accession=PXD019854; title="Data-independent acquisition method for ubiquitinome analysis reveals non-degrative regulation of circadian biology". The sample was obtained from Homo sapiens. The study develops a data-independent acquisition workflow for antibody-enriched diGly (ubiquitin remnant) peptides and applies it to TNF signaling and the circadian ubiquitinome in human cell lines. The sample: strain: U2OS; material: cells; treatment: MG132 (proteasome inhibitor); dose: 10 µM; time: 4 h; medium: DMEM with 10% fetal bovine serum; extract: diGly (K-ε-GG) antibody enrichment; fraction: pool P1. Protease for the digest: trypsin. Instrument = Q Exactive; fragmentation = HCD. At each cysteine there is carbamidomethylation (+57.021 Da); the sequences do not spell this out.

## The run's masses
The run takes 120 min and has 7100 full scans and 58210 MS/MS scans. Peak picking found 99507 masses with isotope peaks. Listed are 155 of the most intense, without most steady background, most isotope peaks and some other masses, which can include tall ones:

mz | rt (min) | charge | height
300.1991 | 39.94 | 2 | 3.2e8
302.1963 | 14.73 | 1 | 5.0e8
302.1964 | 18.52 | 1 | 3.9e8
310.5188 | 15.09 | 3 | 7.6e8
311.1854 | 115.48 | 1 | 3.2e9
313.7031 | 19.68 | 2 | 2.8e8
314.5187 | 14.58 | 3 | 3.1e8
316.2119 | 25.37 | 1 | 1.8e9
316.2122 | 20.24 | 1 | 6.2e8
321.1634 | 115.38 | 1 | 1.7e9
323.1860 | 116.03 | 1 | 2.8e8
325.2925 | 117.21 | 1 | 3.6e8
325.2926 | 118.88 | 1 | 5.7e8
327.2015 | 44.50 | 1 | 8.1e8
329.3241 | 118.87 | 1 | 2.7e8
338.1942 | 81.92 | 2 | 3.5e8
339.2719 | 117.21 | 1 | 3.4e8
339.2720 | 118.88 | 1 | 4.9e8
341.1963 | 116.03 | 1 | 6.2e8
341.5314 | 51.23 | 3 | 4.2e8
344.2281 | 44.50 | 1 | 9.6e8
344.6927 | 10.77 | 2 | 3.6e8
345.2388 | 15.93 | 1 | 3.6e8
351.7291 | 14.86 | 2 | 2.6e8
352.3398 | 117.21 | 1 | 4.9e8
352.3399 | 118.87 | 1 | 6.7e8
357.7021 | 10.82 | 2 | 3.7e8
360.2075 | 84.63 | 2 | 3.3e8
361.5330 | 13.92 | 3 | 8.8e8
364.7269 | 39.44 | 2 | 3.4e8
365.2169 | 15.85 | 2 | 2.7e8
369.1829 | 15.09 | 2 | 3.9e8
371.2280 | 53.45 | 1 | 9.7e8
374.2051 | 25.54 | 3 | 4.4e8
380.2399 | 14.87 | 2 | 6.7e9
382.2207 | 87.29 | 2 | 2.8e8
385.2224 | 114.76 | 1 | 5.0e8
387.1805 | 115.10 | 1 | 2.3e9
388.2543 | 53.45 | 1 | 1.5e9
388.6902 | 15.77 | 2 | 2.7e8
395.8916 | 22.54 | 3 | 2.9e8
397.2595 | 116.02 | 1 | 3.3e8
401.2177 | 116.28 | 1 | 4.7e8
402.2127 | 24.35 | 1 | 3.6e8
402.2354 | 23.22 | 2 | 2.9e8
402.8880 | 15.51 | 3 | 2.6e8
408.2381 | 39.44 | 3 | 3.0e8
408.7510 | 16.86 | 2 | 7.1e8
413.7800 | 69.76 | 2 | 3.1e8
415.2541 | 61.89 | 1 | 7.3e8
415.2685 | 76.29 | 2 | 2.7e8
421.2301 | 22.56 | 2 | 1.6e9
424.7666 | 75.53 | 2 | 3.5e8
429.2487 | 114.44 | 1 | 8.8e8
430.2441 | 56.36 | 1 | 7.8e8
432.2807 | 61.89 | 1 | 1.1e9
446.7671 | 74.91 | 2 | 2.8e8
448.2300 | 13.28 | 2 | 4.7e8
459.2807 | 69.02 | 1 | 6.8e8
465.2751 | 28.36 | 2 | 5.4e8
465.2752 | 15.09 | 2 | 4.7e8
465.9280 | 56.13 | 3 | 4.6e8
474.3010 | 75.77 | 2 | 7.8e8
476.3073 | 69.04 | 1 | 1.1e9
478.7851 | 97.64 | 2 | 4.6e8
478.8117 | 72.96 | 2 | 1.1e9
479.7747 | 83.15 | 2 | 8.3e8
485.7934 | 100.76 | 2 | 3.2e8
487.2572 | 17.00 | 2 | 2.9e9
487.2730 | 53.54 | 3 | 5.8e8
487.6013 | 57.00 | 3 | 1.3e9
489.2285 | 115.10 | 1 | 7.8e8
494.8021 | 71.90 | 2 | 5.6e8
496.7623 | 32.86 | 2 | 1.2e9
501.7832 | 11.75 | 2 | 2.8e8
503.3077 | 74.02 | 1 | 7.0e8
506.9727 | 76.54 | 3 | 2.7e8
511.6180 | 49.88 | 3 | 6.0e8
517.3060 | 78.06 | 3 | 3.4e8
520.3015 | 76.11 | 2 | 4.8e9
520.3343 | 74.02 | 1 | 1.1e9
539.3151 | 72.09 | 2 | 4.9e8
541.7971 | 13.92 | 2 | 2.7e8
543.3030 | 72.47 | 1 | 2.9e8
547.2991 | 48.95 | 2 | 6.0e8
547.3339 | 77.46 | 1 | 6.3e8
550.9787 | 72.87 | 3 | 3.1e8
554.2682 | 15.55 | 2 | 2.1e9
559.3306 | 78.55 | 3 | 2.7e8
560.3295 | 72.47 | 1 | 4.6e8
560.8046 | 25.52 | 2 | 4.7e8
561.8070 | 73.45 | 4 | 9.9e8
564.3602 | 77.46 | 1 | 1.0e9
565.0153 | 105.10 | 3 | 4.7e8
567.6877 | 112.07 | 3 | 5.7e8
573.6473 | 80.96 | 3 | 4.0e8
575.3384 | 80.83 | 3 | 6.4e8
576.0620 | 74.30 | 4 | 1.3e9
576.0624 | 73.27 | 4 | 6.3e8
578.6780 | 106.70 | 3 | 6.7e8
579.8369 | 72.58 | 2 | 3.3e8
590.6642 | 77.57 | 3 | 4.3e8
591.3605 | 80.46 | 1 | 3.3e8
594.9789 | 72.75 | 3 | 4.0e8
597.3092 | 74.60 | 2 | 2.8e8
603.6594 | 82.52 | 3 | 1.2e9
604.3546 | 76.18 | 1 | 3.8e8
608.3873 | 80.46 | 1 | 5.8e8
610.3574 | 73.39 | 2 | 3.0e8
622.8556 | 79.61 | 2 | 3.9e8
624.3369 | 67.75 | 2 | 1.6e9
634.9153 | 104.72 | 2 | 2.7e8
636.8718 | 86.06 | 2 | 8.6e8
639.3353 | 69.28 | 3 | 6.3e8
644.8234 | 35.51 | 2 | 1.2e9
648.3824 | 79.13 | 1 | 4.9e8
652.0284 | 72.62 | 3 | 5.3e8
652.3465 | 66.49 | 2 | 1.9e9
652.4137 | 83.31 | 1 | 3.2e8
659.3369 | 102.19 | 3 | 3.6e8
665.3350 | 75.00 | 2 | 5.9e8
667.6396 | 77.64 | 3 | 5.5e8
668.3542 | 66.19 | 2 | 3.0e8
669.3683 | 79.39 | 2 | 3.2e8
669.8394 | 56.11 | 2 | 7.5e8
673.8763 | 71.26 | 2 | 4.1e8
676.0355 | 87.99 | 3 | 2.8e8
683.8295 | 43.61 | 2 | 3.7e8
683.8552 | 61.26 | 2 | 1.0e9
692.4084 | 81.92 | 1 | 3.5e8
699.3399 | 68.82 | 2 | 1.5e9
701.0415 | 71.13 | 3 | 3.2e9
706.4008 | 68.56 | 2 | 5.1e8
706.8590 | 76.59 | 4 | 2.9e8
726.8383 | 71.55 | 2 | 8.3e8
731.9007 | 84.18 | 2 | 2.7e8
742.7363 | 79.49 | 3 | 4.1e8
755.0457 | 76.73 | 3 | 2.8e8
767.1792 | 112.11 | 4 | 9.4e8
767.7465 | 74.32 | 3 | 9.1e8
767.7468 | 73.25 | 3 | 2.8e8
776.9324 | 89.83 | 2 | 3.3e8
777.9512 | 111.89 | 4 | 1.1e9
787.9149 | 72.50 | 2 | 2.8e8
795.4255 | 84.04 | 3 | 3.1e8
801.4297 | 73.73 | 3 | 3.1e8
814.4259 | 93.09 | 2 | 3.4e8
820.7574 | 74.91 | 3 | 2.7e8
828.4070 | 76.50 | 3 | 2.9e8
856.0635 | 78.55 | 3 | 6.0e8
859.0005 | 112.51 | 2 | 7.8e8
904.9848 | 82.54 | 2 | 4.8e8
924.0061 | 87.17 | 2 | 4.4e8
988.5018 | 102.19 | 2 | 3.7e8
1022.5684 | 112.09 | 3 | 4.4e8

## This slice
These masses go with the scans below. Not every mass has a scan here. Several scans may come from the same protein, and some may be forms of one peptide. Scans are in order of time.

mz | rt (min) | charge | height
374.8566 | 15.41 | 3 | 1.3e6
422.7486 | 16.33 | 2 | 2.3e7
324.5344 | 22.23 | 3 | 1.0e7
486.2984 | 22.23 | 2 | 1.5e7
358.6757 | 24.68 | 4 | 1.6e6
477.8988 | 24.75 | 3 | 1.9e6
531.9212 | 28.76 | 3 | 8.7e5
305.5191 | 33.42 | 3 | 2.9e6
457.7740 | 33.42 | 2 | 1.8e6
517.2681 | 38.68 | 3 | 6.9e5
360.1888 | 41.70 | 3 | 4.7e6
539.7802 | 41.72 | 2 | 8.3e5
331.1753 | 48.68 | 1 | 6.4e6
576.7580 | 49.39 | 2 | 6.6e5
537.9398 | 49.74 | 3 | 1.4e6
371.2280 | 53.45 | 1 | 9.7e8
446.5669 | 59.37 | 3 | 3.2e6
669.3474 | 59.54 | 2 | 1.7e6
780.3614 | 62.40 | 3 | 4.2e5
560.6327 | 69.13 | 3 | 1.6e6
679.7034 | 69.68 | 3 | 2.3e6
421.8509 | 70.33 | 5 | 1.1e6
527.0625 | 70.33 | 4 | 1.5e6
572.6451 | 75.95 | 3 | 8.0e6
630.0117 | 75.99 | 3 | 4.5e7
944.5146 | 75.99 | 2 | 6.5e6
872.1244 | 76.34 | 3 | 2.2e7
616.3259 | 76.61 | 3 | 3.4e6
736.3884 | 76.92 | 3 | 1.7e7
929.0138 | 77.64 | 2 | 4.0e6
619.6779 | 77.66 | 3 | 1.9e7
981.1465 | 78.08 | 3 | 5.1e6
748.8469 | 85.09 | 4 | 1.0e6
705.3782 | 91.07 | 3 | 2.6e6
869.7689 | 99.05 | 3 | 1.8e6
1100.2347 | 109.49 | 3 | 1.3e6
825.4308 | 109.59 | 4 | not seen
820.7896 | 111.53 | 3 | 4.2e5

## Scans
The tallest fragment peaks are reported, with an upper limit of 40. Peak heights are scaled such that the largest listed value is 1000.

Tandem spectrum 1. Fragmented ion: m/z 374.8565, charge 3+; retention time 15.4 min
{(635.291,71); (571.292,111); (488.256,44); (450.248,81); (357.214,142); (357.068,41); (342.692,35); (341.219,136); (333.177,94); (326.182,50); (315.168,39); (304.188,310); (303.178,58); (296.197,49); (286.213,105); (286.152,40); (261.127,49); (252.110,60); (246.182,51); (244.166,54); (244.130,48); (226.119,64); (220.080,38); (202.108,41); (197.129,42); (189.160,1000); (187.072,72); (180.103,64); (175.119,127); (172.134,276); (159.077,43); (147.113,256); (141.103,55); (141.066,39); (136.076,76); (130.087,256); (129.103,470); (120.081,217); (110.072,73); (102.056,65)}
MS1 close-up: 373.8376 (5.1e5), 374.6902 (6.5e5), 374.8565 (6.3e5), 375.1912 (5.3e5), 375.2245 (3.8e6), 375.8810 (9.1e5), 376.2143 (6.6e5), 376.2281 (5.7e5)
Peaks accounted for: y1 +R 175.119; y2 +Q 303.178; y3 +F 450.248; y2-NH3 286.152; b2-H2O 326.182; imm. E 102.056; imm. F 120.081
Peptide candidates: {"TK(gg)EAEFQR": "probable, 90%"}
From: Treslin (TICRR, Q7Z2Z1)

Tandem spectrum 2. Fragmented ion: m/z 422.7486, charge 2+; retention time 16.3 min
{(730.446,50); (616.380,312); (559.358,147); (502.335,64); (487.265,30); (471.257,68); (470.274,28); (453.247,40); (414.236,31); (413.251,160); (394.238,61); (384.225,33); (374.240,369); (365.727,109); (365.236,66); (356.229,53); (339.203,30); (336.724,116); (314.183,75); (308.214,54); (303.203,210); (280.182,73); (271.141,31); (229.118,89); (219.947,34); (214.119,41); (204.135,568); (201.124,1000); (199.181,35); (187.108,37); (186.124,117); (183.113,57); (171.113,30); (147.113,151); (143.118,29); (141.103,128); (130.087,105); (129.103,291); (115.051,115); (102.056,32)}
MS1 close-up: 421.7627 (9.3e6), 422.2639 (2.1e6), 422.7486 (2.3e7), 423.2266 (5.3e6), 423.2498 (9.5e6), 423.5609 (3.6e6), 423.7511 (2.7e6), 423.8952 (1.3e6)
Peaks accounted for: y1 +K 147.113; y2 +G 204.135; y3 +V 303.203; y4 +A 374.240; y5 +K(gg) 616.380; y6++ +L 365.236; b2 +DL 229.118; b3 +K(gg) 471.257; y1-H2O 129.103; y1-NH3 130.087; y2-H2O 186.124; y2-NH3 187.108; y4-H2O 356.229; b3-H2O 453.247; a2 201.124; precursor-NH3++ 414.236; int. AV-CO 143.118; int. AV 171.113; int. K(gg)A 314.183; int. K(gg)AV 413.251; int. K(gg)AVG 470.274
Peptide candidates: {"DLK(gg)AVGK": "secure, 99%"}
From: Protein YIPF6 (YIPF6, Q96EC8)

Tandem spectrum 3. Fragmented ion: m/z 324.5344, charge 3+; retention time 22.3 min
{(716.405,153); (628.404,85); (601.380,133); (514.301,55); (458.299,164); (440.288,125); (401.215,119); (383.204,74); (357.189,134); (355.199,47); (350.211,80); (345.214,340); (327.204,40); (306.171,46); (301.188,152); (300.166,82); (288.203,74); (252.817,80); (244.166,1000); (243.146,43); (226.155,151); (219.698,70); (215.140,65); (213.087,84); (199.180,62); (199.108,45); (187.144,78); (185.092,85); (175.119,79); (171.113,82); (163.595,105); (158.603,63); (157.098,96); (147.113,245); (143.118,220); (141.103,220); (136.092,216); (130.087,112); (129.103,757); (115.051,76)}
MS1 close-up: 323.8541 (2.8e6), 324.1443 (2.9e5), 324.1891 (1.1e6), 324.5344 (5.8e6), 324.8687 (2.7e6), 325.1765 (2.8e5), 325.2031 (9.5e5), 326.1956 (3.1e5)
Peaks accounted for: y1 +K 147.113; y2 +P 244.166; y3 +T 345.214; y4 +I 458.299; y6 +GL 628.404; b3 +K(gg)TG 401.215; b4 +L 514.301; y1-H2O 129.103; y1-NH3 130.087; y2-H2O 226.155; y3-H2O 327.204; y4-H2O 440.288; b2-H2O++ 163.595; b3-H2O 383.204; int. GL-CO 143.118; int. GL 171.113; int. IT-CO 187.144; int. TP 199.108; int. IT 215.140
Peptide candidates: {"K(gg)TGLITPK": "secure, 99%"}
From: DNA mismatch repair protein Msh6 (MSH6, P52701)

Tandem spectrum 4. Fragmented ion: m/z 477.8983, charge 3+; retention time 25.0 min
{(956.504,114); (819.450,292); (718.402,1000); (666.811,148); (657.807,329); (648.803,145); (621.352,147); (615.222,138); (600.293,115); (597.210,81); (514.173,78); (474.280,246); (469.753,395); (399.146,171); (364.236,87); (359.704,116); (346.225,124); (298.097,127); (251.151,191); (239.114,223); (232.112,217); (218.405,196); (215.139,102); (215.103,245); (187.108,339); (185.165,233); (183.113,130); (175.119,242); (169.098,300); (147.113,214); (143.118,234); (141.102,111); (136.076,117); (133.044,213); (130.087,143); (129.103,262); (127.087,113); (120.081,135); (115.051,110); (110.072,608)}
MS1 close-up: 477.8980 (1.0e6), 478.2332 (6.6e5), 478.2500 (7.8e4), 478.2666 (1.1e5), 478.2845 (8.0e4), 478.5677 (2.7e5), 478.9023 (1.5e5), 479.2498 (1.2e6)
Peaks accounted for: y1 +R 175.119; y3 +GK(gg) 474.280; y4 +F 621.352; y5 +P 718.402; y5++ 359.704; y6 +T 819.450; y7 +H 956.504; y10++ +DTC 666.811; b2 +VD 215.103; y7-H2O++ 469.753; y9-H2O++ 600.293; y10-H2O++ 657.807; a2 187.108; int. HT 239.114; int. CH 298.097; int. TCH 399.146; int. DTCH 514.173; imm. H 110.072; imm. F 120.081; imm. C(cam) 133.044
Peptide candidates: {"VDTCHTPFGK(gg)R": "secure, 99%"}
From: DNA mismatch repair protein Msh6 (MSH6, P52701)

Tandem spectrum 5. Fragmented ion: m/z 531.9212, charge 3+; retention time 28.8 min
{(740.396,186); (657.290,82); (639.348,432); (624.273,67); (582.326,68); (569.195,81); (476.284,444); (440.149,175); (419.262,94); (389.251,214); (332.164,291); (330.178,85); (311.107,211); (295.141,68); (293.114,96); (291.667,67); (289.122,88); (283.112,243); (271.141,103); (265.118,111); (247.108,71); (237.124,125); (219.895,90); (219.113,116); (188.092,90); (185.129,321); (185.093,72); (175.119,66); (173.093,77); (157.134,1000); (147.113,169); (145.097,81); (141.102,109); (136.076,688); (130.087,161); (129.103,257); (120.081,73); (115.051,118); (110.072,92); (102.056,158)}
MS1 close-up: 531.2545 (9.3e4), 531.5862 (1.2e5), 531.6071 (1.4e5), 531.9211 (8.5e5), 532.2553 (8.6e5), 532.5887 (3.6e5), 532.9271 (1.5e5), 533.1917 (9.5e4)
Peaks accounted for: y1 +K 147.113; y2 +K(gg) 389.251; y3 +S 476.284; y4 +Y 639.348; y5 +T 740.396; b2 +AI 185.129; b3 +M(ox) 332.164; b5 +YE 624.273; y1-H2O 129.103; y1-NH3 130.087; a2 157.134; int. TY-CO 237.124; int. TY-H2O 247.108; int. TY 265.118; int. M(ox)Y-CO 283.112; int. YE 293.114; int. M(ox)Y 311.107; int. SK(gg) 330.178; int. M(ox)YE 440.149; int. M(ox)YEE 569.195; imm. E 102.056; imm. Y 136.076
Peptide candidates: {"AIM(ox)YEETTYSK(gg)K": "secure, 99%"}
From: DNA mismatch repair protein Msh6 (MSH6, P52701)

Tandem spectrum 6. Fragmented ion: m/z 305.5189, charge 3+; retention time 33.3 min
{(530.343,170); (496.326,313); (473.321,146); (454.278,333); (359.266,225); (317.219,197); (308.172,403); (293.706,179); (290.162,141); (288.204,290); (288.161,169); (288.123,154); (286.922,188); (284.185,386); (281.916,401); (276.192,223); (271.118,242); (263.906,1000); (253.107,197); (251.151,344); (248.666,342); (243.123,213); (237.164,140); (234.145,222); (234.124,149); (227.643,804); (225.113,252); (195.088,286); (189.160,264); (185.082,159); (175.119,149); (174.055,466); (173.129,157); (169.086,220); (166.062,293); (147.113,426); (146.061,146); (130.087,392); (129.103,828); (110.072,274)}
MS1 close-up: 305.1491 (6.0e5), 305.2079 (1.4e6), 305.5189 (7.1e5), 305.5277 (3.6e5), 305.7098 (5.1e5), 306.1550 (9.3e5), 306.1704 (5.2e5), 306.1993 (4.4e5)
Peaks accounted for: y1 +K 147.113; y3 +GL 317.219; y4 +R 473.321; y4++ 237.164; y5++ +I 293.706; y1-NH3 130.087; a2 129.103
Peptide candidates: {"GVDGIRGLK": "secure, 99%"}
From: Collagen alpha-2(XI) chain (COL11A2, P13942)

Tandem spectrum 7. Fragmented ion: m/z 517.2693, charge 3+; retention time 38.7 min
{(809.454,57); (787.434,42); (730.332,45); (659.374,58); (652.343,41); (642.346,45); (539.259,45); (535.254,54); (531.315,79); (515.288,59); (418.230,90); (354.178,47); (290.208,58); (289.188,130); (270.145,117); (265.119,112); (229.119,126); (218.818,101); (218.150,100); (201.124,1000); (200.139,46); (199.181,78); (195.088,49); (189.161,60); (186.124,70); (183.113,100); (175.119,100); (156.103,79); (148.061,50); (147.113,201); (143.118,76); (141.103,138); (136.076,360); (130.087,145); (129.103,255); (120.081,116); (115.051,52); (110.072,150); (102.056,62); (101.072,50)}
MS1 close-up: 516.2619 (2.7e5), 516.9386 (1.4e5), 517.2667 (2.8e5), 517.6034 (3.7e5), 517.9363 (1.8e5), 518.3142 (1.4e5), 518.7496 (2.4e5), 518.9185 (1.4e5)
Peaks accounted for: y1 +K 147.113; y2 +A 218.150; y3 +A 289.188; y4 +E 418.230; y5 +L 531.315; y6 +Q 659.374; y7 +Q 787.434; y8++ +K(gg) 515.288; b2 +DI 229.119; y1-H2O 129.103; y1-NH3 130.087; y2-H2O 200.139; y6-NH3 642.346; y10-H2O++ 652.343; a2 201.124; int. YEK(gg) 535.254; imm. Q 101.072; imm. E 102.056; imm. Y 136.076
Peptide candidates: {"DIYEK(gg)QQLEAAK": "secure, 99%"}
From: Ankyrin repeat and MYND domain-containing protein 2 (ANKMY2, Q8IV38)

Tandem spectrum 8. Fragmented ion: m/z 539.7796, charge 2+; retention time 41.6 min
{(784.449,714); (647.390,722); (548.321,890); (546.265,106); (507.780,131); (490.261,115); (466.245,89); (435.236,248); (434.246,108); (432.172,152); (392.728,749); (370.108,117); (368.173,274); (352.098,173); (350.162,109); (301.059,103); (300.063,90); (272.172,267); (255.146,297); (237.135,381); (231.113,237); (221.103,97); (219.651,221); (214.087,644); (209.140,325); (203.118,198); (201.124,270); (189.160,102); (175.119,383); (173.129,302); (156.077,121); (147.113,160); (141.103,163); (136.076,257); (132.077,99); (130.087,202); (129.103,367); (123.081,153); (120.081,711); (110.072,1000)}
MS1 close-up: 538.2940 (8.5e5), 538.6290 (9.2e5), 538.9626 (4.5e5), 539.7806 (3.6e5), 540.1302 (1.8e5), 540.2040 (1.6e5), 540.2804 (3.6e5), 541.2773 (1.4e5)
Peaks accounted for: y1 +R 175.119; y2 +P 272.172; y3 +Y 435.236; y4 +L 548.321; y5 +V 647.390; y6 +H 784.449; y6++ 392.728; y7++ +M(ox) 466.245; b3 +FM(ox)H 432.172; y2-NH3 255.146; y7-CH4SO++ 434.246; b2-CH4SO 231.113; b3-CH4SO 368.173; precursor-CH4SO++ 507.780; int. HV-CO 209.140; int. HV 237.135; imm. H 110.072; imm. F 120.081; imm. Y 136.076
Peptide candidates: {"FM(ox)HVLYPR": "secure, 99%"}
From: Protein YIPF6 (YIPF6, Q96EC8)

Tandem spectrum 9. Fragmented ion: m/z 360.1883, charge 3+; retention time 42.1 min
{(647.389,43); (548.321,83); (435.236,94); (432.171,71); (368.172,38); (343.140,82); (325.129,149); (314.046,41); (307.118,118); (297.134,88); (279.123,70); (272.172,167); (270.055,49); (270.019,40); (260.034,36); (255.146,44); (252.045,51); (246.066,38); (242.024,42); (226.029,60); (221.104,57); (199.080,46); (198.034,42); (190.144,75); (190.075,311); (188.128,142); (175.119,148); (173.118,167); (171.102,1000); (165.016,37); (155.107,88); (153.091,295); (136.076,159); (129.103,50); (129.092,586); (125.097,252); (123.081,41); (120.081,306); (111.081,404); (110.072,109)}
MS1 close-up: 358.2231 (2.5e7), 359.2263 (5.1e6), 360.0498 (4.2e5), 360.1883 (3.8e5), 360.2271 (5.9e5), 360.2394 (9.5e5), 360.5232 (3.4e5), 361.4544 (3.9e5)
The same neutral mass as scan 8, in a different charge state and at about the same time. The peaks in common include scan 8's b3, y1, y2, y3, y4 and y5.
Peaks accounted for: y1 +R 175.119; y2 +P 272.172; y3 +Y 435.236; y4 +L 548.321; y5 +V 647.389; b3 +FM(ox)H 432.171; y2-NH3 255.146; b3-CH4SO 368.172; imm. H 110.072; imm. F 120.081; imm. Y 136.076
Peptide candidates: {"FM(ox)HVLYPR": "secure, 99%"}
From: Protein YIPF6 (YIPF6, Q96EC8)

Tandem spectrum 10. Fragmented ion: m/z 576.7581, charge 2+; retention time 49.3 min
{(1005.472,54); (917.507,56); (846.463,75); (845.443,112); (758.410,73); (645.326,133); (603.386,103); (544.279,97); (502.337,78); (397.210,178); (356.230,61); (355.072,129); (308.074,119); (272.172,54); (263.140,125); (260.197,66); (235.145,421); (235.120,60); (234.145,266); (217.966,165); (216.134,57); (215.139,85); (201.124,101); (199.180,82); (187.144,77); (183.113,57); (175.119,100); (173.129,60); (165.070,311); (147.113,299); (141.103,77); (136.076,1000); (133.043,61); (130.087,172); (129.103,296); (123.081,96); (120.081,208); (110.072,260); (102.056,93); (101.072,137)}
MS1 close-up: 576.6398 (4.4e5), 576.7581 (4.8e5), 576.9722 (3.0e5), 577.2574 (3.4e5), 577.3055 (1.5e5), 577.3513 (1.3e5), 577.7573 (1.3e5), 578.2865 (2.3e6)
Peaks accounted for: y1 +K 147.113; y2 +S 234.145; y3 +Y 397.210; y4 +F 544.279; y5 +T 645.326; y6 +L 758.410; y7 +S 845.443; y8 +C 1005.472; b2 +M(ox)C 308.074; y1-H2O 129.103; y1-NH3 130.087; y2-H2O 216.134; int. SL-CO 173.129; int. SL-H2O 183.113; int. LT-CO 187.144; int. SL 201.124; int. LT 215.139; imm. F 120.081; imm. C(cam) 133.043; imm. Y 136.076
Peptide candidates: {"M(ox)CSLTFYSK": "secure, 99%"}
From: Zinc finger protein 384 (ZNF384, Q8TF68)

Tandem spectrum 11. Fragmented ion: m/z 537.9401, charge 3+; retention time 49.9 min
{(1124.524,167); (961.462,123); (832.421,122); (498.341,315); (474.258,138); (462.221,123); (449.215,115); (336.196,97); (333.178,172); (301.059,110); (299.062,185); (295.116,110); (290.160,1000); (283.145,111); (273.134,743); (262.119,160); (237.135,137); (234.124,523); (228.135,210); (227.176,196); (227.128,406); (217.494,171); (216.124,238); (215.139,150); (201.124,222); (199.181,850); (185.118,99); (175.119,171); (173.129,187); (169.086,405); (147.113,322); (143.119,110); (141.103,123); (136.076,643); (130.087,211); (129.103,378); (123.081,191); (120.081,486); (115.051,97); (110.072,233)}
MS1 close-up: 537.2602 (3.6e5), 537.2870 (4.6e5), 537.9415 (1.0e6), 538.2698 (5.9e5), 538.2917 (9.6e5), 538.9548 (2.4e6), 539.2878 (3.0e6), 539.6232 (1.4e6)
Peaks accounted for: y1 +K 147.113; y3 +GE 333.178; y4 +E 462.221; y6 +K(gg)Q 832.421; y7 +E 961.462; y8 +Y 1124.524; b2 +LL 227.176; y1-H2O 129.103; y1-NH3 130.087; a2 199.181; imm. F 120.081; imm. Y 136.076
Peptide candidates: {"LLNFYEK(gg)QEGEK": "secure, 99%"}
From: General transcription and DNA repair factor IIH helicase subunit XPD (ERCC2, P18074)

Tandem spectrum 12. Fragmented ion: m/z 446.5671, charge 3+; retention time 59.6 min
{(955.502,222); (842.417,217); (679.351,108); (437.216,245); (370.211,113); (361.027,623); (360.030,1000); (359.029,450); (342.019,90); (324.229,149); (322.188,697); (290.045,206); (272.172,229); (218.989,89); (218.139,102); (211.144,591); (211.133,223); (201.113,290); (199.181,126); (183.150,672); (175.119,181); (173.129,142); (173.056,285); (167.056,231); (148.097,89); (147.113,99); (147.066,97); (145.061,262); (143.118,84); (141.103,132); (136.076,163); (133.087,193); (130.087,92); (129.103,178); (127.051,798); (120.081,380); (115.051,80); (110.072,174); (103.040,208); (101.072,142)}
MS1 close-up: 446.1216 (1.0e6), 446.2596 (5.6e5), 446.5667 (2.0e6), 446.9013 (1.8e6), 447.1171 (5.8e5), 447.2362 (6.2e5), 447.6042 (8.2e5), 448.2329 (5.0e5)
Peaks accounted for: y1 +R 175.119; y2 +F 322.188; y3 +D 437.216; y4 +K(gg) 679.351; y5 +Y 842.417; y6 +I 955.502; b2 +GD 173.056; a2 145.061; int. PLI 324.229; imm. F 120.081; imm. Y 136.076
Peptide candidates: {"GDPLIYK(gg)DFR": "secure, 99%"}
From: AP-4 complex subunit mu-1 (AP4M1, O00189)

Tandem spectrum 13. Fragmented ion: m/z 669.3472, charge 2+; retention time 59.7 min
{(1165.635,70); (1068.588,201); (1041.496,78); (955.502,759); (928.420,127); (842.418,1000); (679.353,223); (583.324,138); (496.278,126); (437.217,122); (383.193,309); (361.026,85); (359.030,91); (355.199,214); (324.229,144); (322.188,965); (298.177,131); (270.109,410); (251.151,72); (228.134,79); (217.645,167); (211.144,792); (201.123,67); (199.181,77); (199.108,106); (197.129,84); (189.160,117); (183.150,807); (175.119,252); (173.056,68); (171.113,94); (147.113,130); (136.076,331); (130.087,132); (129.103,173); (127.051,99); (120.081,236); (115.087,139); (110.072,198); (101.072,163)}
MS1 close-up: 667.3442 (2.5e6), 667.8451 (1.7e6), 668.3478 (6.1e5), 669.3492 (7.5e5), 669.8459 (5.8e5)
The same neutral mass as scan 12, at another charge and at about the same time. Recurring here: scan 12's b2, y1, y2, y3, y4, y5 and y6.
Peaks accounted for: y1 +R 175.119; y2 +F 322.188; y3 +D 437.217; y4 +K(gg) 679.353; y5 +Y 842.418; y6 +I 955.502; y7 +L 1068.588; y8 +P 1165.635; y8++ 583.324; b2 +GD 173.056; b3 +P 270.109; b4 +L 383.193; b5 +I 496.278; a4 355.199; int. PL-CO 183.150; int. PL 211.144; int. PLI 324.229; imm. F 120.081; imm. Y 136.076
Peptide candidates: {"GDPLIYK(gg)DFR": "secure, 99%"}
From: AP-4 complex subunit mu-1 (AP4M1, O00189)

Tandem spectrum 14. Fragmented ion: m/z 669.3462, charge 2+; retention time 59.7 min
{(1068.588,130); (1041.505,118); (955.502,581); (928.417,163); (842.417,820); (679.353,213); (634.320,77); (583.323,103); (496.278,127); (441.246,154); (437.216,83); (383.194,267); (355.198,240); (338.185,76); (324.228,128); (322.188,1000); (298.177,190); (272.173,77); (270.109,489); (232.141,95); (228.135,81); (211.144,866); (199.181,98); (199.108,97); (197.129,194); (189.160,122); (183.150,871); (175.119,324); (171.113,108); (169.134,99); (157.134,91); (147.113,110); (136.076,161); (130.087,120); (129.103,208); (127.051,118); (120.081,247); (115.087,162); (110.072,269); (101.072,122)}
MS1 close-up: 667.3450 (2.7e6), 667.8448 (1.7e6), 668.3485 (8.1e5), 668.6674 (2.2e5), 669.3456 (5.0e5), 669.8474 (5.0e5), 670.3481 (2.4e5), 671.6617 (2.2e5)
Same neutral mass as scan 12, in a different charge state and at about the same time. Recurring here: scan 12's y1, y2, y3, y4, y5 and y6.
Peaks accounted for: y1 +R 175.119; y2 +F 322.188; y3 +D 437.216; y4 +K(gg) 679.353; y5 +Y 842.417; y6 +I 955.502; y7 +L 1068.588; y8++ +P 583.323; b3 +GDP 270.109; b4 +L 383.194; b5 +I 496.278; a4 355.198; int. PL-CO 183.150; int. PL 211.144; int. PLI 324.228; int. IYK(gg)D 634.320; imm. F 120.081; imm. Y 136.076
Peptide candidates: {"GDPLIYK(gg)DFR": "secure, 99%"}
From: AP-4 complex subunit mu-1 (AP4M1, O00189)

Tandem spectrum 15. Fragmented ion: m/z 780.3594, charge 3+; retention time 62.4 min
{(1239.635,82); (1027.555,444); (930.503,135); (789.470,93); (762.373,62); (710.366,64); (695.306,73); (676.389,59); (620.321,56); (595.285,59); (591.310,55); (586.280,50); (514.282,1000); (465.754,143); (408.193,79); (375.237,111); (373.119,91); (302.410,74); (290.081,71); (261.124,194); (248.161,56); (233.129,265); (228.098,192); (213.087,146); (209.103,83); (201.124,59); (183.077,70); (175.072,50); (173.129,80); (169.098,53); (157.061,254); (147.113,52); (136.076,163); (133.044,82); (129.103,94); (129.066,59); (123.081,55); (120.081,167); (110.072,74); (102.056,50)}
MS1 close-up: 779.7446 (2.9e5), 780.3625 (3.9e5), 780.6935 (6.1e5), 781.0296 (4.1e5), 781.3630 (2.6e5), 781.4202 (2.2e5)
Peaks accounted for: y3 +LSR 375.237; y5 +TD 591.310; y7 +PK(gg) 930.503; y7++ 465.754; y8 +P 1027.555; y8++ 514.282; y10 +PD 1239.635; y10++ 620.321; b2 +SS 175.072; b2-H2O 157.061; b3-H2O 228.098; int. AP 169.098; int. LS-CO 173.129; int. LS 201.124; int. PD 213.087; int. PY-CO 233.129; int. PY 261.124; int. EC 290.081; int. CPD 373.119; int. PYF 408.193; int. PYFSAE 695.306; imm. E 102.056; imm. F 120.081; imm. C(cam) 133.044; imm. Y 136.076
Peptide candidates: {"SSAPYFSAECPDPPK(gg)TDLSR": "probable, 90%"}
From: TBC domain-containing protein kinase-like protein (TBCK, Q8TEA7)

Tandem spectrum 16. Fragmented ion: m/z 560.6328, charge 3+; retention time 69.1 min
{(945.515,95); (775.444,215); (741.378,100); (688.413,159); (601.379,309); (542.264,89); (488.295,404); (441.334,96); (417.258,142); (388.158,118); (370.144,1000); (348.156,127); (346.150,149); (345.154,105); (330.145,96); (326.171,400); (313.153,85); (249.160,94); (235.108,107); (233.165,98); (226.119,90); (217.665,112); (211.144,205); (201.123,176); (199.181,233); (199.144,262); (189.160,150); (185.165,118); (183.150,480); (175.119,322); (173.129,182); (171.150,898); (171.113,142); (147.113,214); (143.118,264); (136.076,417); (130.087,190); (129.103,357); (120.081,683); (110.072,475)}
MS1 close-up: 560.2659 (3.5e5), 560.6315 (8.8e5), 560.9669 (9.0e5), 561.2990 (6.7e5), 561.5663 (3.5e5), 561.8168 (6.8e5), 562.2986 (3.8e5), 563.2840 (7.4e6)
Peaks accounted for: y1 +R 175.119; y2 +K(gg) 417.258; y3 +A 488.295; y4 +L 601.379; y5 +S 688.413; y6 +S 775.444; y12++ 741.378; b2 +VV 199.144; y8-CH4SO 945.515; a2 171.150; int. PLD 326.171; imm. F 120.081
Peptide candidates: {"VVPLDFSM(ox)SSLAK(gg)R": "secure, 99%"}
From: Mismatch repair endonuclease PMS2 (PMS2, P54278)

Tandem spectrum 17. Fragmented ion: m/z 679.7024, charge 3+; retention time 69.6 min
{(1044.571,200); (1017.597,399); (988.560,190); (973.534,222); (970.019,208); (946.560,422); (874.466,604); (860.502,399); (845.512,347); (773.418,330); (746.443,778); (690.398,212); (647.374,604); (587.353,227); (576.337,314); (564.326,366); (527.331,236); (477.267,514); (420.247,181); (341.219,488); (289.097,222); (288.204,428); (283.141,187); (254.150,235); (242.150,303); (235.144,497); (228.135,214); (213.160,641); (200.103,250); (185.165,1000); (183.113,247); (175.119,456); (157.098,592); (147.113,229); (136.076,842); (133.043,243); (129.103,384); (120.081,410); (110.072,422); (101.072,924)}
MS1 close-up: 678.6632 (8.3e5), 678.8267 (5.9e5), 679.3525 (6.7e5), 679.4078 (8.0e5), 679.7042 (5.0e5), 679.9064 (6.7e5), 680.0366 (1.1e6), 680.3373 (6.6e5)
Peaks accounted for: y1 +R 175.119; y2 +L 288.204; y5 +AVE 587.353; y7 +GE 773.418; y8 +T 874.466; y9 +V 973.534; y10 +A 1044.571; b2 +VG 157.098; b3 +A 228.135; a2 129.103; int. GAC 289.097; int. LK(gg)HA 564.326; imm. H 110.072; imm. C(cam) 133.043
Peptide candidates: {"VGACILK(gg)HAVTGEAVELR": "secure, 99%"}
From: Prostamide/prostaglandin F synthase (PRXL2B, Q8TBF2)

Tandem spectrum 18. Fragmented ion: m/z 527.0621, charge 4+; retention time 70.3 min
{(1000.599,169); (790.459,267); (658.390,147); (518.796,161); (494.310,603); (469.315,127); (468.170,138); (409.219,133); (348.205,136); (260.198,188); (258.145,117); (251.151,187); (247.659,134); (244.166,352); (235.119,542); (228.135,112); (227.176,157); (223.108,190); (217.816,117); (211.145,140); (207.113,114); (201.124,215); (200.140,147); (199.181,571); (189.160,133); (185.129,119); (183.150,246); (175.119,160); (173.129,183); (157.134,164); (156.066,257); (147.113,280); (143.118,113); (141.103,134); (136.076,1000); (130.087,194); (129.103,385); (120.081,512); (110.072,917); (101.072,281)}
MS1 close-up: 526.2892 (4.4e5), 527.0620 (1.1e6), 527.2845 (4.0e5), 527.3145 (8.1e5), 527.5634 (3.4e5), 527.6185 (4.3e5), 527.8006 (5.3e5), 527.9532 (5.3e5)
Peaks accounted for: y1 +K 147.113; y2 +L 260.198; y4 +PH 494.310; y4++ 247.659; y7 +PAQ 790.459; y9 +PL 1000.599; b2 +LL 227.176; b3 +K(gg) 469.315; b11++ 658.390; y1-H2O 129.103; y1-NH3 130.087; a2 199.181; int. VSA 258.145; int. LHP 348.205; int. SALH 409.219; imm. Q 101.072; imm. H 110.072
Peptide candidates: {"LLK(gg)EVSALHPLPAQPHLK": "probable, 90%"}
From: Probable inactive tRNA-specific adenosine deaminase-like protein 3 (ADAT3, Q96EY9)

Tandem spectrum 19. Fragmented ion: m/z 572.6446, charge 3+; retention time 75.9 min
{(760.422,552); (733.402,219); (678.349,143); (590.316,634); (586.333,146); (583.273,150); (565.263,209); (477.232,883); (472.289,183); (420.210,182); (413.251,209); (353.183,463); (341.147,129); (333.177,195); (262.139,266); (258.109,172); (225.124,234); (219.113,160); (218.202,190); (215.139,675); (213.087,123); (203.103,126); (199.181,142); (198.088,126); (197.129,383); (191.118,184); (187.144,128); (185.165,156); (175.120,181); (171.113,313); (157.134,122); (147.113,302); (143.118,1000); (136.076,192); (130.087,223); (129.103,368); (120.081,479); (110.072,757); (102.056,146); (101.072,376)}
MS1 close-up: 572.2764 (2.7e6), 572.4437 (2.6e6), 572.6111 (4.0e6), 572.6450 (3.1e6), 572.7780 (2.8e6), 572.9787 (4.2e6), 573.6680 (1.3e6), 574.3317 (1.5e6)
Peaks accounted for: y1 +K 147.113; y2 +D 262.139; y3 +A 333.177; y4 +S 420.210; y5 +G 477.232; y6 +L 590.316; y8 +GL 760.422; y1-H2O 129.103; y1-NH3 130.087; b2-H2O 225.124; b3-H2O 353.183; b5-H2O 583.273; a1 102.056; a2 215.139; int. GL-CO 143.118; int. GL 171.113; int. QE 258.109; int. LK(gg)G 413.251; imm. Q 101.072
Peptide candidates: {"ELQETLK(gg)GLLGSADK": "secure, 99%"}
From: FAST kinase domain-containing protein 4 (TBRG4, Q969Z0)

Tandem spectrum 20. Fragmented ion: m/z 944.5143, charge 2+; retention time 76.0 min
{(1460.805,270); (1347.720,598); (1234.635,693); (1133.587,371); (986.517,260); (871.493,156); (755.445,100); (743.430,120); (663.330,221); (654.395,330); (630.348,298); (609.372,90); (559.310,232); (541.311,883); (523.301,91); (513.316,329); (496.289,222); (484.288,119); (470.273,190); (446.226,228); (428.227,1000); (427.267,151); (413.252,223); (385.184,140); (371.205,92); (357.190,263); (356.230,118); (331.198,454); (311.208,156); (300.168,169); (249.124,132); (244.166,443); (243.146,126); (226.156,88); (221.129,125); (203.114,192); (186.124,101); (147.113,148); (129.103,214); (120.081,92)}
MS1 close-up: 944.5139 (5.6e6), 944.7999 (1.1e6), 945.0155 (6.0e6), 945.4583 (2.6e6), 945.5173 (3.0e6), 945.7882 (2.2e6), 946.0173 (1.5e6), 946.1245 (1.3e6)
Peaks accounted for: y1 +K 147.113; y2 +P 244.166; y3 +S 331.198; y4 +D 446.226; y5 +L 559.310; y6 +A 630.348; y7 +L 743.430; y8 +Q 871.493; y9 +D 986.517; y10 +F 1133.587; y11 +T 1234.635; y12 +L 1347.720; y13 +I 1460.805; b4 428.227; b5 +I 541.311; b6 +L 654.395; b7 +T 755.445; y1-H2O 129.103; y2-H2O 226.156; b5-H2O 523.301; a5 513.316; int. TF-CO 221.129; int. TF 249.124; int. GK(gg) 300.168; int. K(gg)I 356.230; int. GGK(gg) 357.190; int. GK(gg)I 413.252; int. GGK(gg)I 470.273; imm. F 120.081
Peptide candidates: {"AGGK(gg)ILTFDQLALDSPK": "secure, 99%"}
From: Large ribosomal subunit protein eL18 (RPL18, Q07020)

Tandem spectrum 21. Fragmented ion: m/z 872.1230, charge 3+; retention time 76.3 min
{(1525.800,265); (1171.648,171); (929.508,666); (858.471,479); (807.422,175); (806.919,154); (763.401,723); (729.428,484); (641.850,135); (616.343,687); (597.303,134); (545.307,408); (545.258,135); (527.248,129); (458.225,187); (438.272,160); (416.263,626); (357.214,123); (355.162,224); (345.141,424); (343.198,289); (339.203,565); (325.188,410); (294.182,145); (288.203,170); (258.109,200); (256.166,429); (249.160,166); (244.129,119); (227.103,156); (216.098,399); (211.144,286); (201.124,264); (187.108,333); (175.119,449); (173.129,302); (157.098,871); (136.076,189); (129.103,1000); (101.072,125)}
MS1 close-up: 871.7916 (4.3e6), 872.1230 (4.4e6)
Peaks accounted for: y1 +R 175.119; y2 +L 288.203; y4 +GA 416.263; y5 +E 545.307; y6 +A 616.343; y7 +L 729.428; y8 +E 858.471; y9 +A 929.508; y10 +K(gg) 1171.648; y13 +PEQ 1525.800; y13++ 763.401; y14++ +S 806.919; b2 +GV 157.098; b3 +V 256.166; b4 +S 343.198; b4-H2O 325.188; b5-H2O 438.272; a2 129.103; int. SL-CO 173.129; int. VS 187.108; int. SL 201.124; int. SQ 216.098; int. PE 227.103; int. QE 258.109; int. SQE 345.141; int. PEQ 355.162; int. LSQE 458.225; int. PEQK(gg) 597.303; imm. Q 101.072; y14++ isotope 807.422
Peptide candidates: {"GVVSLSQELSSPEQK(gg)AELAEGALR via the M+2 peak": "probable, 90%", "GVVSLSQ(deam)ELSSPEQK(gg)AELAEGALR via the M+1 peak": "outside chance, 5%"}
Either deamidation, or the instrument picked a heavier isotope.
From: AP-4 complex subunit mu-1 (AP4M1, O00189)

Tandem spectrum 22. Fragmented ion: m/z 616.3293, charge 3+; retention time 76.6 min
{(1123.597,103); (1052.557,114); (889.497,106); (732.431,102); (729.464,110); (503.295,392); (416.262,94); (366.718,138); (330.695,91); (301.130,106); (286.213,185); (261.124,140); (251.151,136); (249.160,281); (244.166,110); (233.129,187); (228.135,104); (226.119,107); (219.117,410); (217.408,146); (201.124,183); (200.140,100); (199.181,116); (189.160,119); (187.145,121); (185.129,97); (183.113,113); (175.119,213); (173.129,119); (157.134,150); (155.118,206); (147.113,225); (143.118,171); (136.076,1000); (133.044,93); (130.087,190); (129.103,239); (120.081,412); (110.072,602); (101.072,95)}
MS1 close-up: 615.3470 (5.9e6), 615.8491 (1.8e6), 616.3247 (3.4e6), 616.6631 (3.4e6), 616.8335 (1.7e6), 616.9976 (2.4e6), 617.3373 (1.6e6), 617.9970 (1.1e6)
Peaks accounted for: y1 +R 175.119; y4 +AGI 416.262; y5 +S 503.295; y7 +II 729.464; y8 +C 889.497; y9 +Y 1052.557; y10 +A 1123.597; b2-CH4SO 183.113; a2 219.117; int. IS-CO 173.129; int. VQ-CO 200.140; int. IS 201.124; int. VQ 228.135; int. LH 251.151; imm. Q 101.072; imm. H 110.072; imm. C(cam) 133.044; imm. Y 136.076
Peptide candidates: {"M(ox)VQVLHAYCIISAGIR": "probable, 90%"}
From: Mismatch repair endonuclease PMS2 (PMS2, P54278)

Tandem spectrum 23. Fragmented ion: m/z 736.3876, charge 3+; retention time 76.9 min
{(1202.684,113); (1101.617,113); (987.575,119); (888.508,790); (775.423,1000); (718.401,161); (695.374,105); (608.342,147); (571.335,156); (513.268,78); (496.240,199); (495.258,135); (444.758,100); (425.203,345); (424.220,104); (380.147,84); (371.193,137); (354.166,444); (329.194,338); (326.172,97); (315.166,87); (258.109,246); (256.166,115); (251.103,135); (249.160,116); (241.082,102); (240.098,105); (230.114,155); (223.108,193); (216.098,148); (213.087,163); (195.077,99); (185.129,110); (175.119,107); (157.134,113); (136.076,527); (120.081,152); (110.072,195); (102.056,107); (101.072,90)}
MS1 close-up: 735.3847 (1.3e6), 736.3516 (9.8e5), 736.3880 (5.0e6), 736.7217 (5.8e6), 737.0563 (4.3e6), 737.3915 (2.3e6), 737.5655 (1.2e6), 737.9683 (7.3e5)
Peaks accounted for: y1 +R 175.119; y3 +GP 329.194; y4 +K(gg) 571.335; y5 +F 718.401; y6 +G 775.423; y7 +L 888.508; y7++ 444.758; y8 +V 987.575; y9 +N 1101.617; b2 +QE 258.109; b3 +L 371.193; b5 +AA 513.268; b2-H2O 240.098; b2-NH3 241.082; b3-NH3 354.166; b4-H2O 424.220; b4-NH3 425.203; b5-H2O 495.258; b5-NH3 496.240; b6-H2O 608.342; b7-H2O 695.374; a1 101.072; a2 230.114; int. LA-CO 157.134; int. LA 185.129; int. TN 216.098; int. SY-CO 223.108; int. SY 251.103; int. LAA 256.166; int. TNV 315.166; int. SYE 380.147; imm. E 102.056; imm. F 120.081; imm. Y 136.076
Peptide candidates: {"QELAAISYETNVLGFK(gg)GPR": "secure, 99%"}
From: Tubby-related protein 3 (TULP3, O75386)

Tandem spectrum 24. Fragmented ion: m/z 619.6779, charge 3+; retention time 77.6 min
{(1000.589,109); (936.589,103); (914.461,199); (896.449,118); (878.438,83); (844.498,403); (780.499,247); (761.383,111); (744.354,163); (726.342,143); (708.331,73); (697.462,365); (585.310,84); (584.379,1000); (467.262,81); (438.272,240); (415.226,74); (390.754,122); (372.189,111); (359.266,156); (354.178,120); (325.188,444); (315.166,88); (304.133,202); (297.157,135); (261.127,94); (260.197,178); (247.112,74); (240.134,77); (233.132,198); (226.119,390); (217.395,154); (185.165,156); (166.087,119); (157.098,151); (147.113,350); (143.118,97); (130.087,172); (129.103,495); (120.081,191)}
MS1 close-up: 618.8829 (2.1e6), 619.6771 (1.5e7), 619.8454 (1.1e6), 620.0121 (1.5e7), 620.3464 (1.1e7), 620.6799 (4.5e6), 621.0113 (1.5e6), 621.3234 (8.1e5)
Peaks accounted for: y1 +K 147.113; y2 +L 260.197; y3 +V 359.266; y5 +PQ 584.379; y6 +L 697.462; y7 +M(ox) 844.498; y9 +GV 1000.589; b2 +EK(gg) 372.189; b6 744.354; b8 +IG 914.461; y1-H2O 129.103; y1-NH3 130.087; y7-CH4SO 780.499; y9-CH4SO 936.589; b2-H2O 354.178; b3-H2O 467.262; b6-H2O 726.342; b8-H2O 896.449; int. GV 157.098; int. PQ 226.119; int. M(ox)L-CO 233.132; int. VM(ox) 247.112; int. M(ox)L 261.127; int. GVM(ox) 304.133; int. PQV 325.188; int. LPQV 438.272
Peptide candidates: {"EK(gg)LSDGIGVM(ox)LPQVLK": "secure, 99%"}
From: DNA mismatch repair protein Msh6 (MSH6, P52701)

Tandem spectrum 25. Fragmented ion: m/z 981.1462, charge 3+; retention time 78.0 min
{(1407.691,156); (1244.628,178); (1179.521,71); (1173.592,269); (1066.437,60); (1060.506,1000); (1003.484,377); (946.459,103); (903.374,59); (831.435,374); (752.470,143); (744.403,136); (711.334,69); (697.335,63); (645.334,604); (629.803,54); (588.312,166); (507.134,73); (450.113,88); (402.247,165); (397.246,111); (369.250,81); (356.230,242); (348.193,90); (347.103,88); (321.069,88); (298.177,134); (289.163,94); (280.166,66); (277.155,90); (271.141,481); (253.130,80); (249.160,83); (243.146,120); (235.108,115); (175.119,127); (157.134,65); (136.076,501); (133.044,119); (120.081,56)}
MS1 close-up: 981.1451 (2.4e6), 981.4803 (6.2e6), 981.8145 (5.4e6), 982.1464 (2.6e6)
Peaks accounted for: y1 +R 175.119; y2 +N 289.163; y3 +L 402.247; y5 +GE 588.312; y6 +G 645.334; y7 +V 744.403; y8 +S 831.435; y9 +D 946.459; y10 +G 1003.484; y11 +G 1060.506; y12 +I 1173.592; y13 +A 1244.628; y14 +Y 1407.691; b2 +IK(gg) 356.230; b6 752.470; b10++ 629.803; b11++ +Y 711.334; int. YA 235.108; int. YI-CO 249.160; int. YI 277.155; int. PSL-H2O 280.166; int. PSL 298.177; int. CC 321.069; int. CEG 347.103; int. IYA 348.193; int. PSLV 397.246; int. CCE 450.113; int. CCEG 507.134; imm. C(cam) 133.044; imm. Y 136.076
Peptide candidates: {"IK(gg)PSLVCCEGYIYAIGGDSVGGELNR": "secure, 99%"}
From: Kelch repeat and BTB domain-containing protein 2 (KBTBD2, Q8IY47)

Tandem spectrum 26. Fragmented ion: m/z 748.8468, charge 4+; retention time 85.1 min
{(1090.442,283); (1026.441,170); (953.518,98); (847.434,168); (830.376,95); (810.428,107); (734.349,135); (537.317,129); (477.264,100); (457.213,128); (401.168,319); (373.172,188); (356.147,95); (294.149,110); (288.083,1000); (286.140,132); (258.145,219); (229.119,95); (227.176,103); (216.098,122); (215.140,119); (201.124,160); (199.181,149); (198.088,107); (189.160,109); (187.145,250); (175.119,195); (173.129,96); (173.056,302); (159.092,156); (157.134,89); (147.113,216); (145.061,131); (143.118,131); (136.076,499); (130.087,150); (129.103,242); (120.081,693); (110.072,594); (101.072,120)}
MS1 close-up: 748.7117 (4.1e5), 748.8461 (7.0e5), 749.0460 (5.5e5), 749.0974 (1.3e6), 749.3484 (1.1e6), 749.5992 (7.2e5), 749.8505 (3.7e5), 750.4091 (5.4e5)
Peaks accounted for: y1 +K 147.113; y2 +M(ox) 294.149; y3 +Y 457.213; y8 1090.442; y13++ 830.376; b2 +DG 173.056; b3 +D 288.083; b4 +L 401.168; y1-H2O 129.103; y1-NH3 130.087; y8-CH4SO 1026.441; a2 145.061; a4 373.172; int. LI-CO 199.181; int. DL-CO 201.124; int. LI 227.176; int. DL 229.119; int. GDL 286.140; int. PEE 356.147; imm. H 110.072; imm. F 120.081; imm. Y 136.076
Peptide candidates: {"DGDLIATK(gg)EEFTAFLHPEEYDYM(ox)K": "probable, 90%"}
From: Calumenin (CALU, O43852)

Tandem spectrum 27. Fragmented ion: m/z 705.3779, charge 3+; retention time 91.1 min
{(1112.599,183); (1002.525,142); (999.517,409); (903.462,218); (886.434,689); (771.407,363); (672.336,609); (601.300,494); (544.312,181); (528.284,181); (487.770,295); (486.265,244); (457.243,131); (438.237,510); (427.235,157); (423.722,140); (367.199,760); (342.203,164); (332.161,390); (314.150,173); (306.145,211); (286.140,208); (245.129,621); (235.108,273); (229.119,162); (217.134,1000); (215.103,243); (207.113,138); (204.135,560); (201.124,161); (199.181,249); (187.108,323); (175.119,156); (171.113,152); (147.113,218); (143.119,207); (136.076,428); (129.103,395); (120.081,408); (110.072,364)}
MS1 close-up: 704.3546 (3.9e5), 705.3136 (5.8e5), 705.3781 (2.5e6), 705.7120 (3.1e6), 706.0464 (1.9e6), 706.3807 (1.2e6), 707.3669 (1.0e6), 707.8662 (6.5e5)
Peaks accounted for: y1 +K 147.113; y2 +G 204.135; y3 +Y 367.199; y4 +A 438.237; y5 +Y 601.300; y6 +A 672.336; y7 +V 771.407; y8 +D 886.434; y9 +L 999.517; y10 +L 1112.599; b2 +PF 245.129; b3 +S 332.161; b7 903.462; b8 +V 1002.525; y1-H2O 129.103; y2-NH3 187.108; b3-H2O 314.150; b4-H2O 427.235; b5-H2O 528.284; a2 217.134; int. VA-CO 143.119; int. VA 171.113; int. SL 201.124; int. FS-CO 207.113; int. DV 215.103; int. LD 229.119; int. FS 235.108; int. DVA 286.140; int. AYA 306.145; int. LLD 342.203; int. K(gg)DV 457.243; int. SLTK(gg) 544.312; imm. F 120.081; imm. Y 136.076
Peptide candidates: {"PFSLTK(gg)DVLLDVAYAYGK": "secure, 99%"}
From: FAST kinase domain-containing protein 4 (TBRG4, Q969Z0)

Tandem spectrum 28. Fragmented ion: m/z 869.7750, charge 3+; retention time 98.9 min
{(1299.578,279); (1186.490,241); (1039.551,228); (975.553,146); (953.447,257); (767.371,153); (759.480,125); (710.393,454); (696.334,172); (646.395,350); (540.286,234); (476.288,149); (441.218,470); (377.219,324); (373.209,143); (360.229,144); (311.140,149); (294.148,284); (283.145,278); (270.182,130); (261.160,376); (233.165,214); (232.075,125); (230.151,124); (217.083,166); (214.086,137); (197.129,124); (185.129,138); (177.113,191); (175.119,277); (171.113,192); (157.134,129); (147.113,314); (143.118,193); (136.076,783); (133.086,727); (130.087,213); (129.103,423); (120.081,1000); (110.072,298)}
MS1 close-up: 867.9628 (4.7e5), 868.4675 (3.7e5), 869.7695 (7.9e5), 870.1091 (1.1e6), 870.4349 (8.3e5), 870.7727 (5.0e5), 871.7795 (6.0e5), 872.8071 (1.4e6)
Peaks accounted for: y1 +K 147.113; y2 +M(ox) 294.148; y3 +F 441.218; y4 +V 540.286; y6 +GL 710.393; y9 +SEL 1039.551; b2 +FY 311.140; b9 1186.490; b10 +L 1299.578; y1-H2O 129.103; y1-NH3 130.087; y2-CH4SO 230.151; y3-CH4SO 377.219; y4-CH4SO 476.288; y6-CH4SO 646.395; y7-CH4SO 759.480; y9-CH4SO 975.553; a2 283.145; int. IG-CO 143.118; int. AL-CO 157.134; int. IG 171.113; int. AL 185.129; int. SE 217.083; int. IGV 270.182; int. LVF 360.229; imm. H 110.072; imm. F 120.081; imm. Y 136.076
Peptide candidates: {"FYELYHM(ox)DALIGVSELGLVFM(ox)K": "probable, 90%"}
From: DNA mismatch repair protein Msh6 (MSH6, P52701)

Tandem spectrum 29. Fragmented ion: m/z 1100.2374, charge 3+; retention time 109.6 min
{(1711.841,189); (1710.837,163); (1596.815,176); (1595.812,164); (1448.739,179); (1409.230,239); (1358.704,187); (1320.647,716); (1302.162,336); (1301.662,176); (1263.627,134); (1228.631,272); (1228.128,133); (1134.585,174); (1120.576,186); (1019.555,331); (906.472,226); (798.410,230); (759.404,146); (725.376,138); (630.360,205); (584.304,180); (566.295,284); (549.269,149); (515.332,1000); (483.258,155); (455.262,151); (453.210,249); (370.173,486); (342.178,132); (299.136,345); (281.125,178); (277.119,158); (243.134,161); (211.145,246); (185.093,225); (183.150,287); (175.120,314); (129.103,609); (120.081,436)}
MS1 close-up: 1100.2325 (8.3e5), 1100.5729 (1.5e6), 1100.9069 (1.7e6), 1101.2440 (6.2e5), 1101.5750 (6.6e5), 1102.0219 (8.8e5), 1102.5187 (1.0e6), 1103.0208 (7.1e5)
Peaks accounted for: y1 +R 175.120; y5 515.332; y6 +D 630.360; y7 +E 759.404; y8 +F 906.472; y9 +L 1019.555; y10 +D 1134.585; y11 +E 1263.627; y12 +G 1320.647; y13 +K 1448.739; y14 +F 1595.812; y14++ 798.410; y15 +D 1710.837; y21++ 1228.128; y22++ +F 1301.662; b2 +IP 211.145; b5 +SNA 483.258; b6 +T 584.304; b10 1120.576; b6-H2O 566.295; a2 183.150; a5 455.262; int. PS 185.093; int. EI 243.134; int. FE 277.119; int. PSN-H2O 281.125; int. PSN 299.136; int. PSNA 370.173; imm. F 120.081; y21++ isotope 1228.631; y22++ isotope 1302.162; y14 isotope 1596.815; y15 isotope 1711.841
Peptide candidates: {"IPSNATLFFEIELLDFKGEDLFEDGGIIR": "secure, 99%"}
From: Peptidyl-prolyl cis-trans isomerase FKBP5 (FKBP5, Q13451)

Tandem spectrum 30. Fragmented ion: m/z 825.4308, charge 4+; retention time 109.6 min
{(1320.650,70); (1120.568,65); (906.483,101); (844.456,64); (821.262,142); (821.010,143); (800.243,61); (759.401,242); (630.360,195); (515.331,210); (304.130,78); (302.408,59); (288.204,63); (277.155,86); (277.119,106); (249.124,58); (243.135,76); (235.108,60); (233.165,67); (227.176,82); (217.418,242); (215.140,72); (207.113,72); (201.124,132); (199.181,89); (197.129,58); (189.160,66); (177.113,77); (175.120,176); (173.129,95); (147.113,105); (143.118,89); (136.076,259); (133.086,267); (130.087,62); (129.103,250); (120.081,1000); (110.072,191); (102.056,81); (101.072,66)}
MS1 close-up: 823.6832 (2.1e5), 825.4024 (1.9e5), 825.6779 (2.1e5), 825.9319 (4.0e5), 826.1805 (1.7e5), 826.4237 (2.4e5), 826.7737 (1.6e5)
Same neutral mass as scan 29, in a different charge state and at about the same time. The peaks in common include that scan's b10, y1, y5, y6, y7 and y12.
Peaks accounted for: y1 +R 175.120; y2 +I 288.204; y5 +GGI 515.331; y6 +D 630.360; y7 +E 759.401; y12 1320.650; b8 844.456; b10 +FE 1120.568; imm. E 102.056; imm. F 120.081
Peptide candidates: {"IPSNATLFFEIELLDFKGEDLFEDGGIIR": "probable, 90%"}
From: Peptidyl-prolyl cis-trans isomerase FKBP5 (FKBP5, Q13451)

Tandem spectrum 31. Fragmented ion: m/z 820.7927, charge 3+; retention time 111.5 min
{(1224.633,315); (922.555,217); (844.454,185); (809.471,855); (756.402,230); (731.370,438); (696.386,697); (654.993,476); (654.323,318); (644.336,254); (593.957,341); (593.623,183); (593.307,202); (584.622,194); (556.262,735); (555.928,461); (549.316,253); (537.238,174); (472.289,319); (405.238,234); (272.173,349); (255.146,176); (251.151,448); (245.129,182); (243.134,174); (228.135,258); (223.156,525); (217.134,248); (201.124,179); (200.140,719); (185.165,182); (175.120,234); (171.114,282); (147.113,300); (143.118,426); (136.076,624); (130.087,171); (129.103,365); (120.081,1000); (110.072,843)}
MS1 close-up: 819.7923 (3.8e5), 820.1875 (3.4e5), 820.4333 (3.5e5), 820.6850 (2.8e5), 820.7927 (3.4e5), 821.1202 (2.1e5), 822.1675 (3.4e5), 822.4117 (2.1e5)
Peaks accounted for: y1 +K 147.113; y9 1224.633; b2 +HI 251.151; b6 549.316; b7 +F 696.386; b8 +L 809.471; b8++ 405.238; b9 +I 922.555; y1-H2O 129.103; y1-NH3 130.087; a2 223.156; int. VA-CO 143.118; int. VA 171.114; int. PF-CO 217.134; int. LE 243.134; int. PF 245.129; int. PFYE 537.238; imm. H 110.072; imm. F 120.081; imm. Y 136.076
Peptide candidates: {"HIVAAGFLIVDVPFYEWLELK via the M+1 peak": "probable, 85%"}
From: FAST kinase domain-containing protein 4 (TBRG4, Q969Z0)

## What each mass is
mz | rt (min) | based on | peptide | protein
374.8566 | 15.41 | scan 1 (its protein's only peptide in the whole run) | TK(gg)EAEFQR | TICRR (rests on one peptide)
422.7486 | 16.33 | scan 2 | DLK(gg)AVGK | YIPF6
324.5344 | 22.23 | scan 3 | K(gg)TGLITPK | MSH6
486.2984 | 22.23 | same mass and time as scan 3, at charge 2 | K(gg)TGLITPK | MSH6
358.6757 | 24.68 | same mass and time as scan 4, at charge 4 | VDTCHTPFGK(gg)R | MSH6
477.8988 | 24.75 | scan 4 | VDTCHTPFGK(gg)R | MSH6
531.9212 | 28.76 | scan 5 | AIM(ox)YEETTYSK(gg)K | MSH6
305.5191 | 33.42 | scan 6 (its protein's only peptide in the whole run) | GVDGIRGLK | COL11A2 (rests on one peptide)
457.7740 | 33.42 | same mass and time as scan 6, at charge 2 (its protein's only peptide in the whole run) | GVDGIRGLK | COL11A2 (rests on one peptide)
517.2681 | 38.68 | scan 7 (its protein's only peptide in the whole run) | DIYEK(gg)QQLEAAK | ANKMY2 (rests on one peptide)
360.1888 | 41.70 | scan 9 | FM(ox)HVLYPR | YIPF6
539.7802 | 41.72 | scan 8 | FM(ox)HVLYPR | YIPF6
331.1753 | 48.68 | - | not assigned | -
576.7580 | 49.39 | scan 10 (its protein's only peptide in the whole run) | M(ox)CSLTFYSK | ZNF384 (rests on one peptide)
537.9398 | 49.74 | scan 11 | LLNFYEK(gg)QEGEK | ERCC2
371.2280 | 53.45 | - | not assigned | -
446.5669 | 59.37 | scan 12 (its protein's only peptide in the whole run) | GDPLIYK(gg)DFR | AP4M1 (rests on one peptide)
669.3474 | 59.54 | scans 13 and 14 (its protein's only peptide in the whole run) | GDPLIYK(gg)DFR | AP4M1 (rests on one peptide)
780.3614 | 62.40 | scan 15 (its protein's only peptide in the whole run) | SSAPYFSAECPDPPK(gg)TDLSR | TBCK (rests on one peptide)
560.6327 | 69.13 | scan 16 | VVPLDFSM(ox)SSLAK(gg)R | PMS2
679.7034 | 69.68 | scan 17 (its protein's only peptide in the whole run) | VGACILK(gg)HAVTGEAVELR | PRXL2B (rests on one peptide)
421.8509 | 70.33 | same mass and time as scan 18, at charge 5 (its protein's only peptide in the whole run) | LLK(gg)EVSALHPLPAQPHLK | ADAT3 (rests on one peptide)
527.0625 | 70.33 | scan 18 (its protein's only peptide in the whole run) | LLK(gg)EVSALHPLPAQPHLK | ADAT3 (rests on one peptide)
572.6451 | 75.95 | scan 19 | ELQETLK(gg)GLLGSADK | TBRG4
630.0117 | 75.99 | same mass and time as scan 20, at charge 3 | AGGK(gg)ILTFDQLALDSPK | RPL18
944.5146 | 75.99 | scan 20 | AGGK(gg)ILTFDQLALDSPK | RPL18
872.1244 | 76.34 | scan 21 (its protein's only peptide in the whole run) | GVVSLSQELSSPEQK(gg)AELAEGALR via the M+2 peak | AP4M1 (rests on one peptide)
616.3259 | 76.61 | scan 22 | M(ox)VQVLHAYCIISAGIR | PMS2
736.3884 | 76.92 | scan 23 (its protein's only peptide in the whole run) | QELAAISYETNVLGFK(gg)GPR | TULP3 (rests on one peptide)
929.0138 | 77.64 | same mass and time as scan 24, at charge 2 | EK(gg)LSDGIGVM(ox)LPQVLK | MSH6
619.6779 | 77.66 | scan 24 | EK(gg)LSDGIGVM(ox)LPQVLK | MSH6
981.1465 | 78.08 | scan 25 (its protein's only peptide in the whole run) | IK(gg)PSLVCCEGYIYAIGGDSVGGELNR | KBTBD2 (rests on one peptide)
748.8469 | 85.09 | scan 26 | DGDLIATK(gg)EEFTAFLHPEEYDYM(ox)K | CALU
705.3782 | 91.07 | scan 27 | PFSLTK(gg)DVLLDVAYAYGK | TBRG4
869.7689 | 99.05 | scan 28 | FYELYHM(ox)DALIGVSELGLVFM(ox)K | MSH6
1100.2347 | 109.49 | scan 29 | IPSNATLFFEIELLDFKGEDLFEDGGIIR | FKBP5
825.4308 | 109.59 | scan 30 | IPSNATLFFEIELLDFKGEDLFEDGGIIR | FKBP5
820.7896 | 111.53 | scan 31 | HIVAAGFLIVDVPFYEWLELK via the M+1 peak | TBRG4

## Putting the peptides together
- Scans 2, 8 and 9: 2 peptides of Protein YIPF6 (YIPF6, Q96EC8). These scans cover residues 65-71 and 73-80 of its 236 residues.
- Scans 3, 4, 5, 24 and 28: 5 peptides of DNA mismatch repair protein Msh6 (MSH6, P52701). These scans cover residues 432-453, 645-660, 762-772, 842-853 and 923-930 of its 1360 residues.
- Scans 12, 13, 14 and 21: 2 peptides of AP-4 complex subunit mu-1 (AP4M1, O00189). These scans cover residues 12-21 and 339-362 of its 453 residues.
- Scans 16 and 22: 2 peptides of Mismatch repair endonuclease PMS2 (PMS2, P54278). These scans cover residues 184-199 and 615-628 of its 862 residues.
- Scans 19, 27 and 31: 3 peptides of FAST kinase domain-containing protein 4 (TBRG4, Q969Z0). These scans cover residues 287-304, 495-509 and 588-608 of its 631 residues.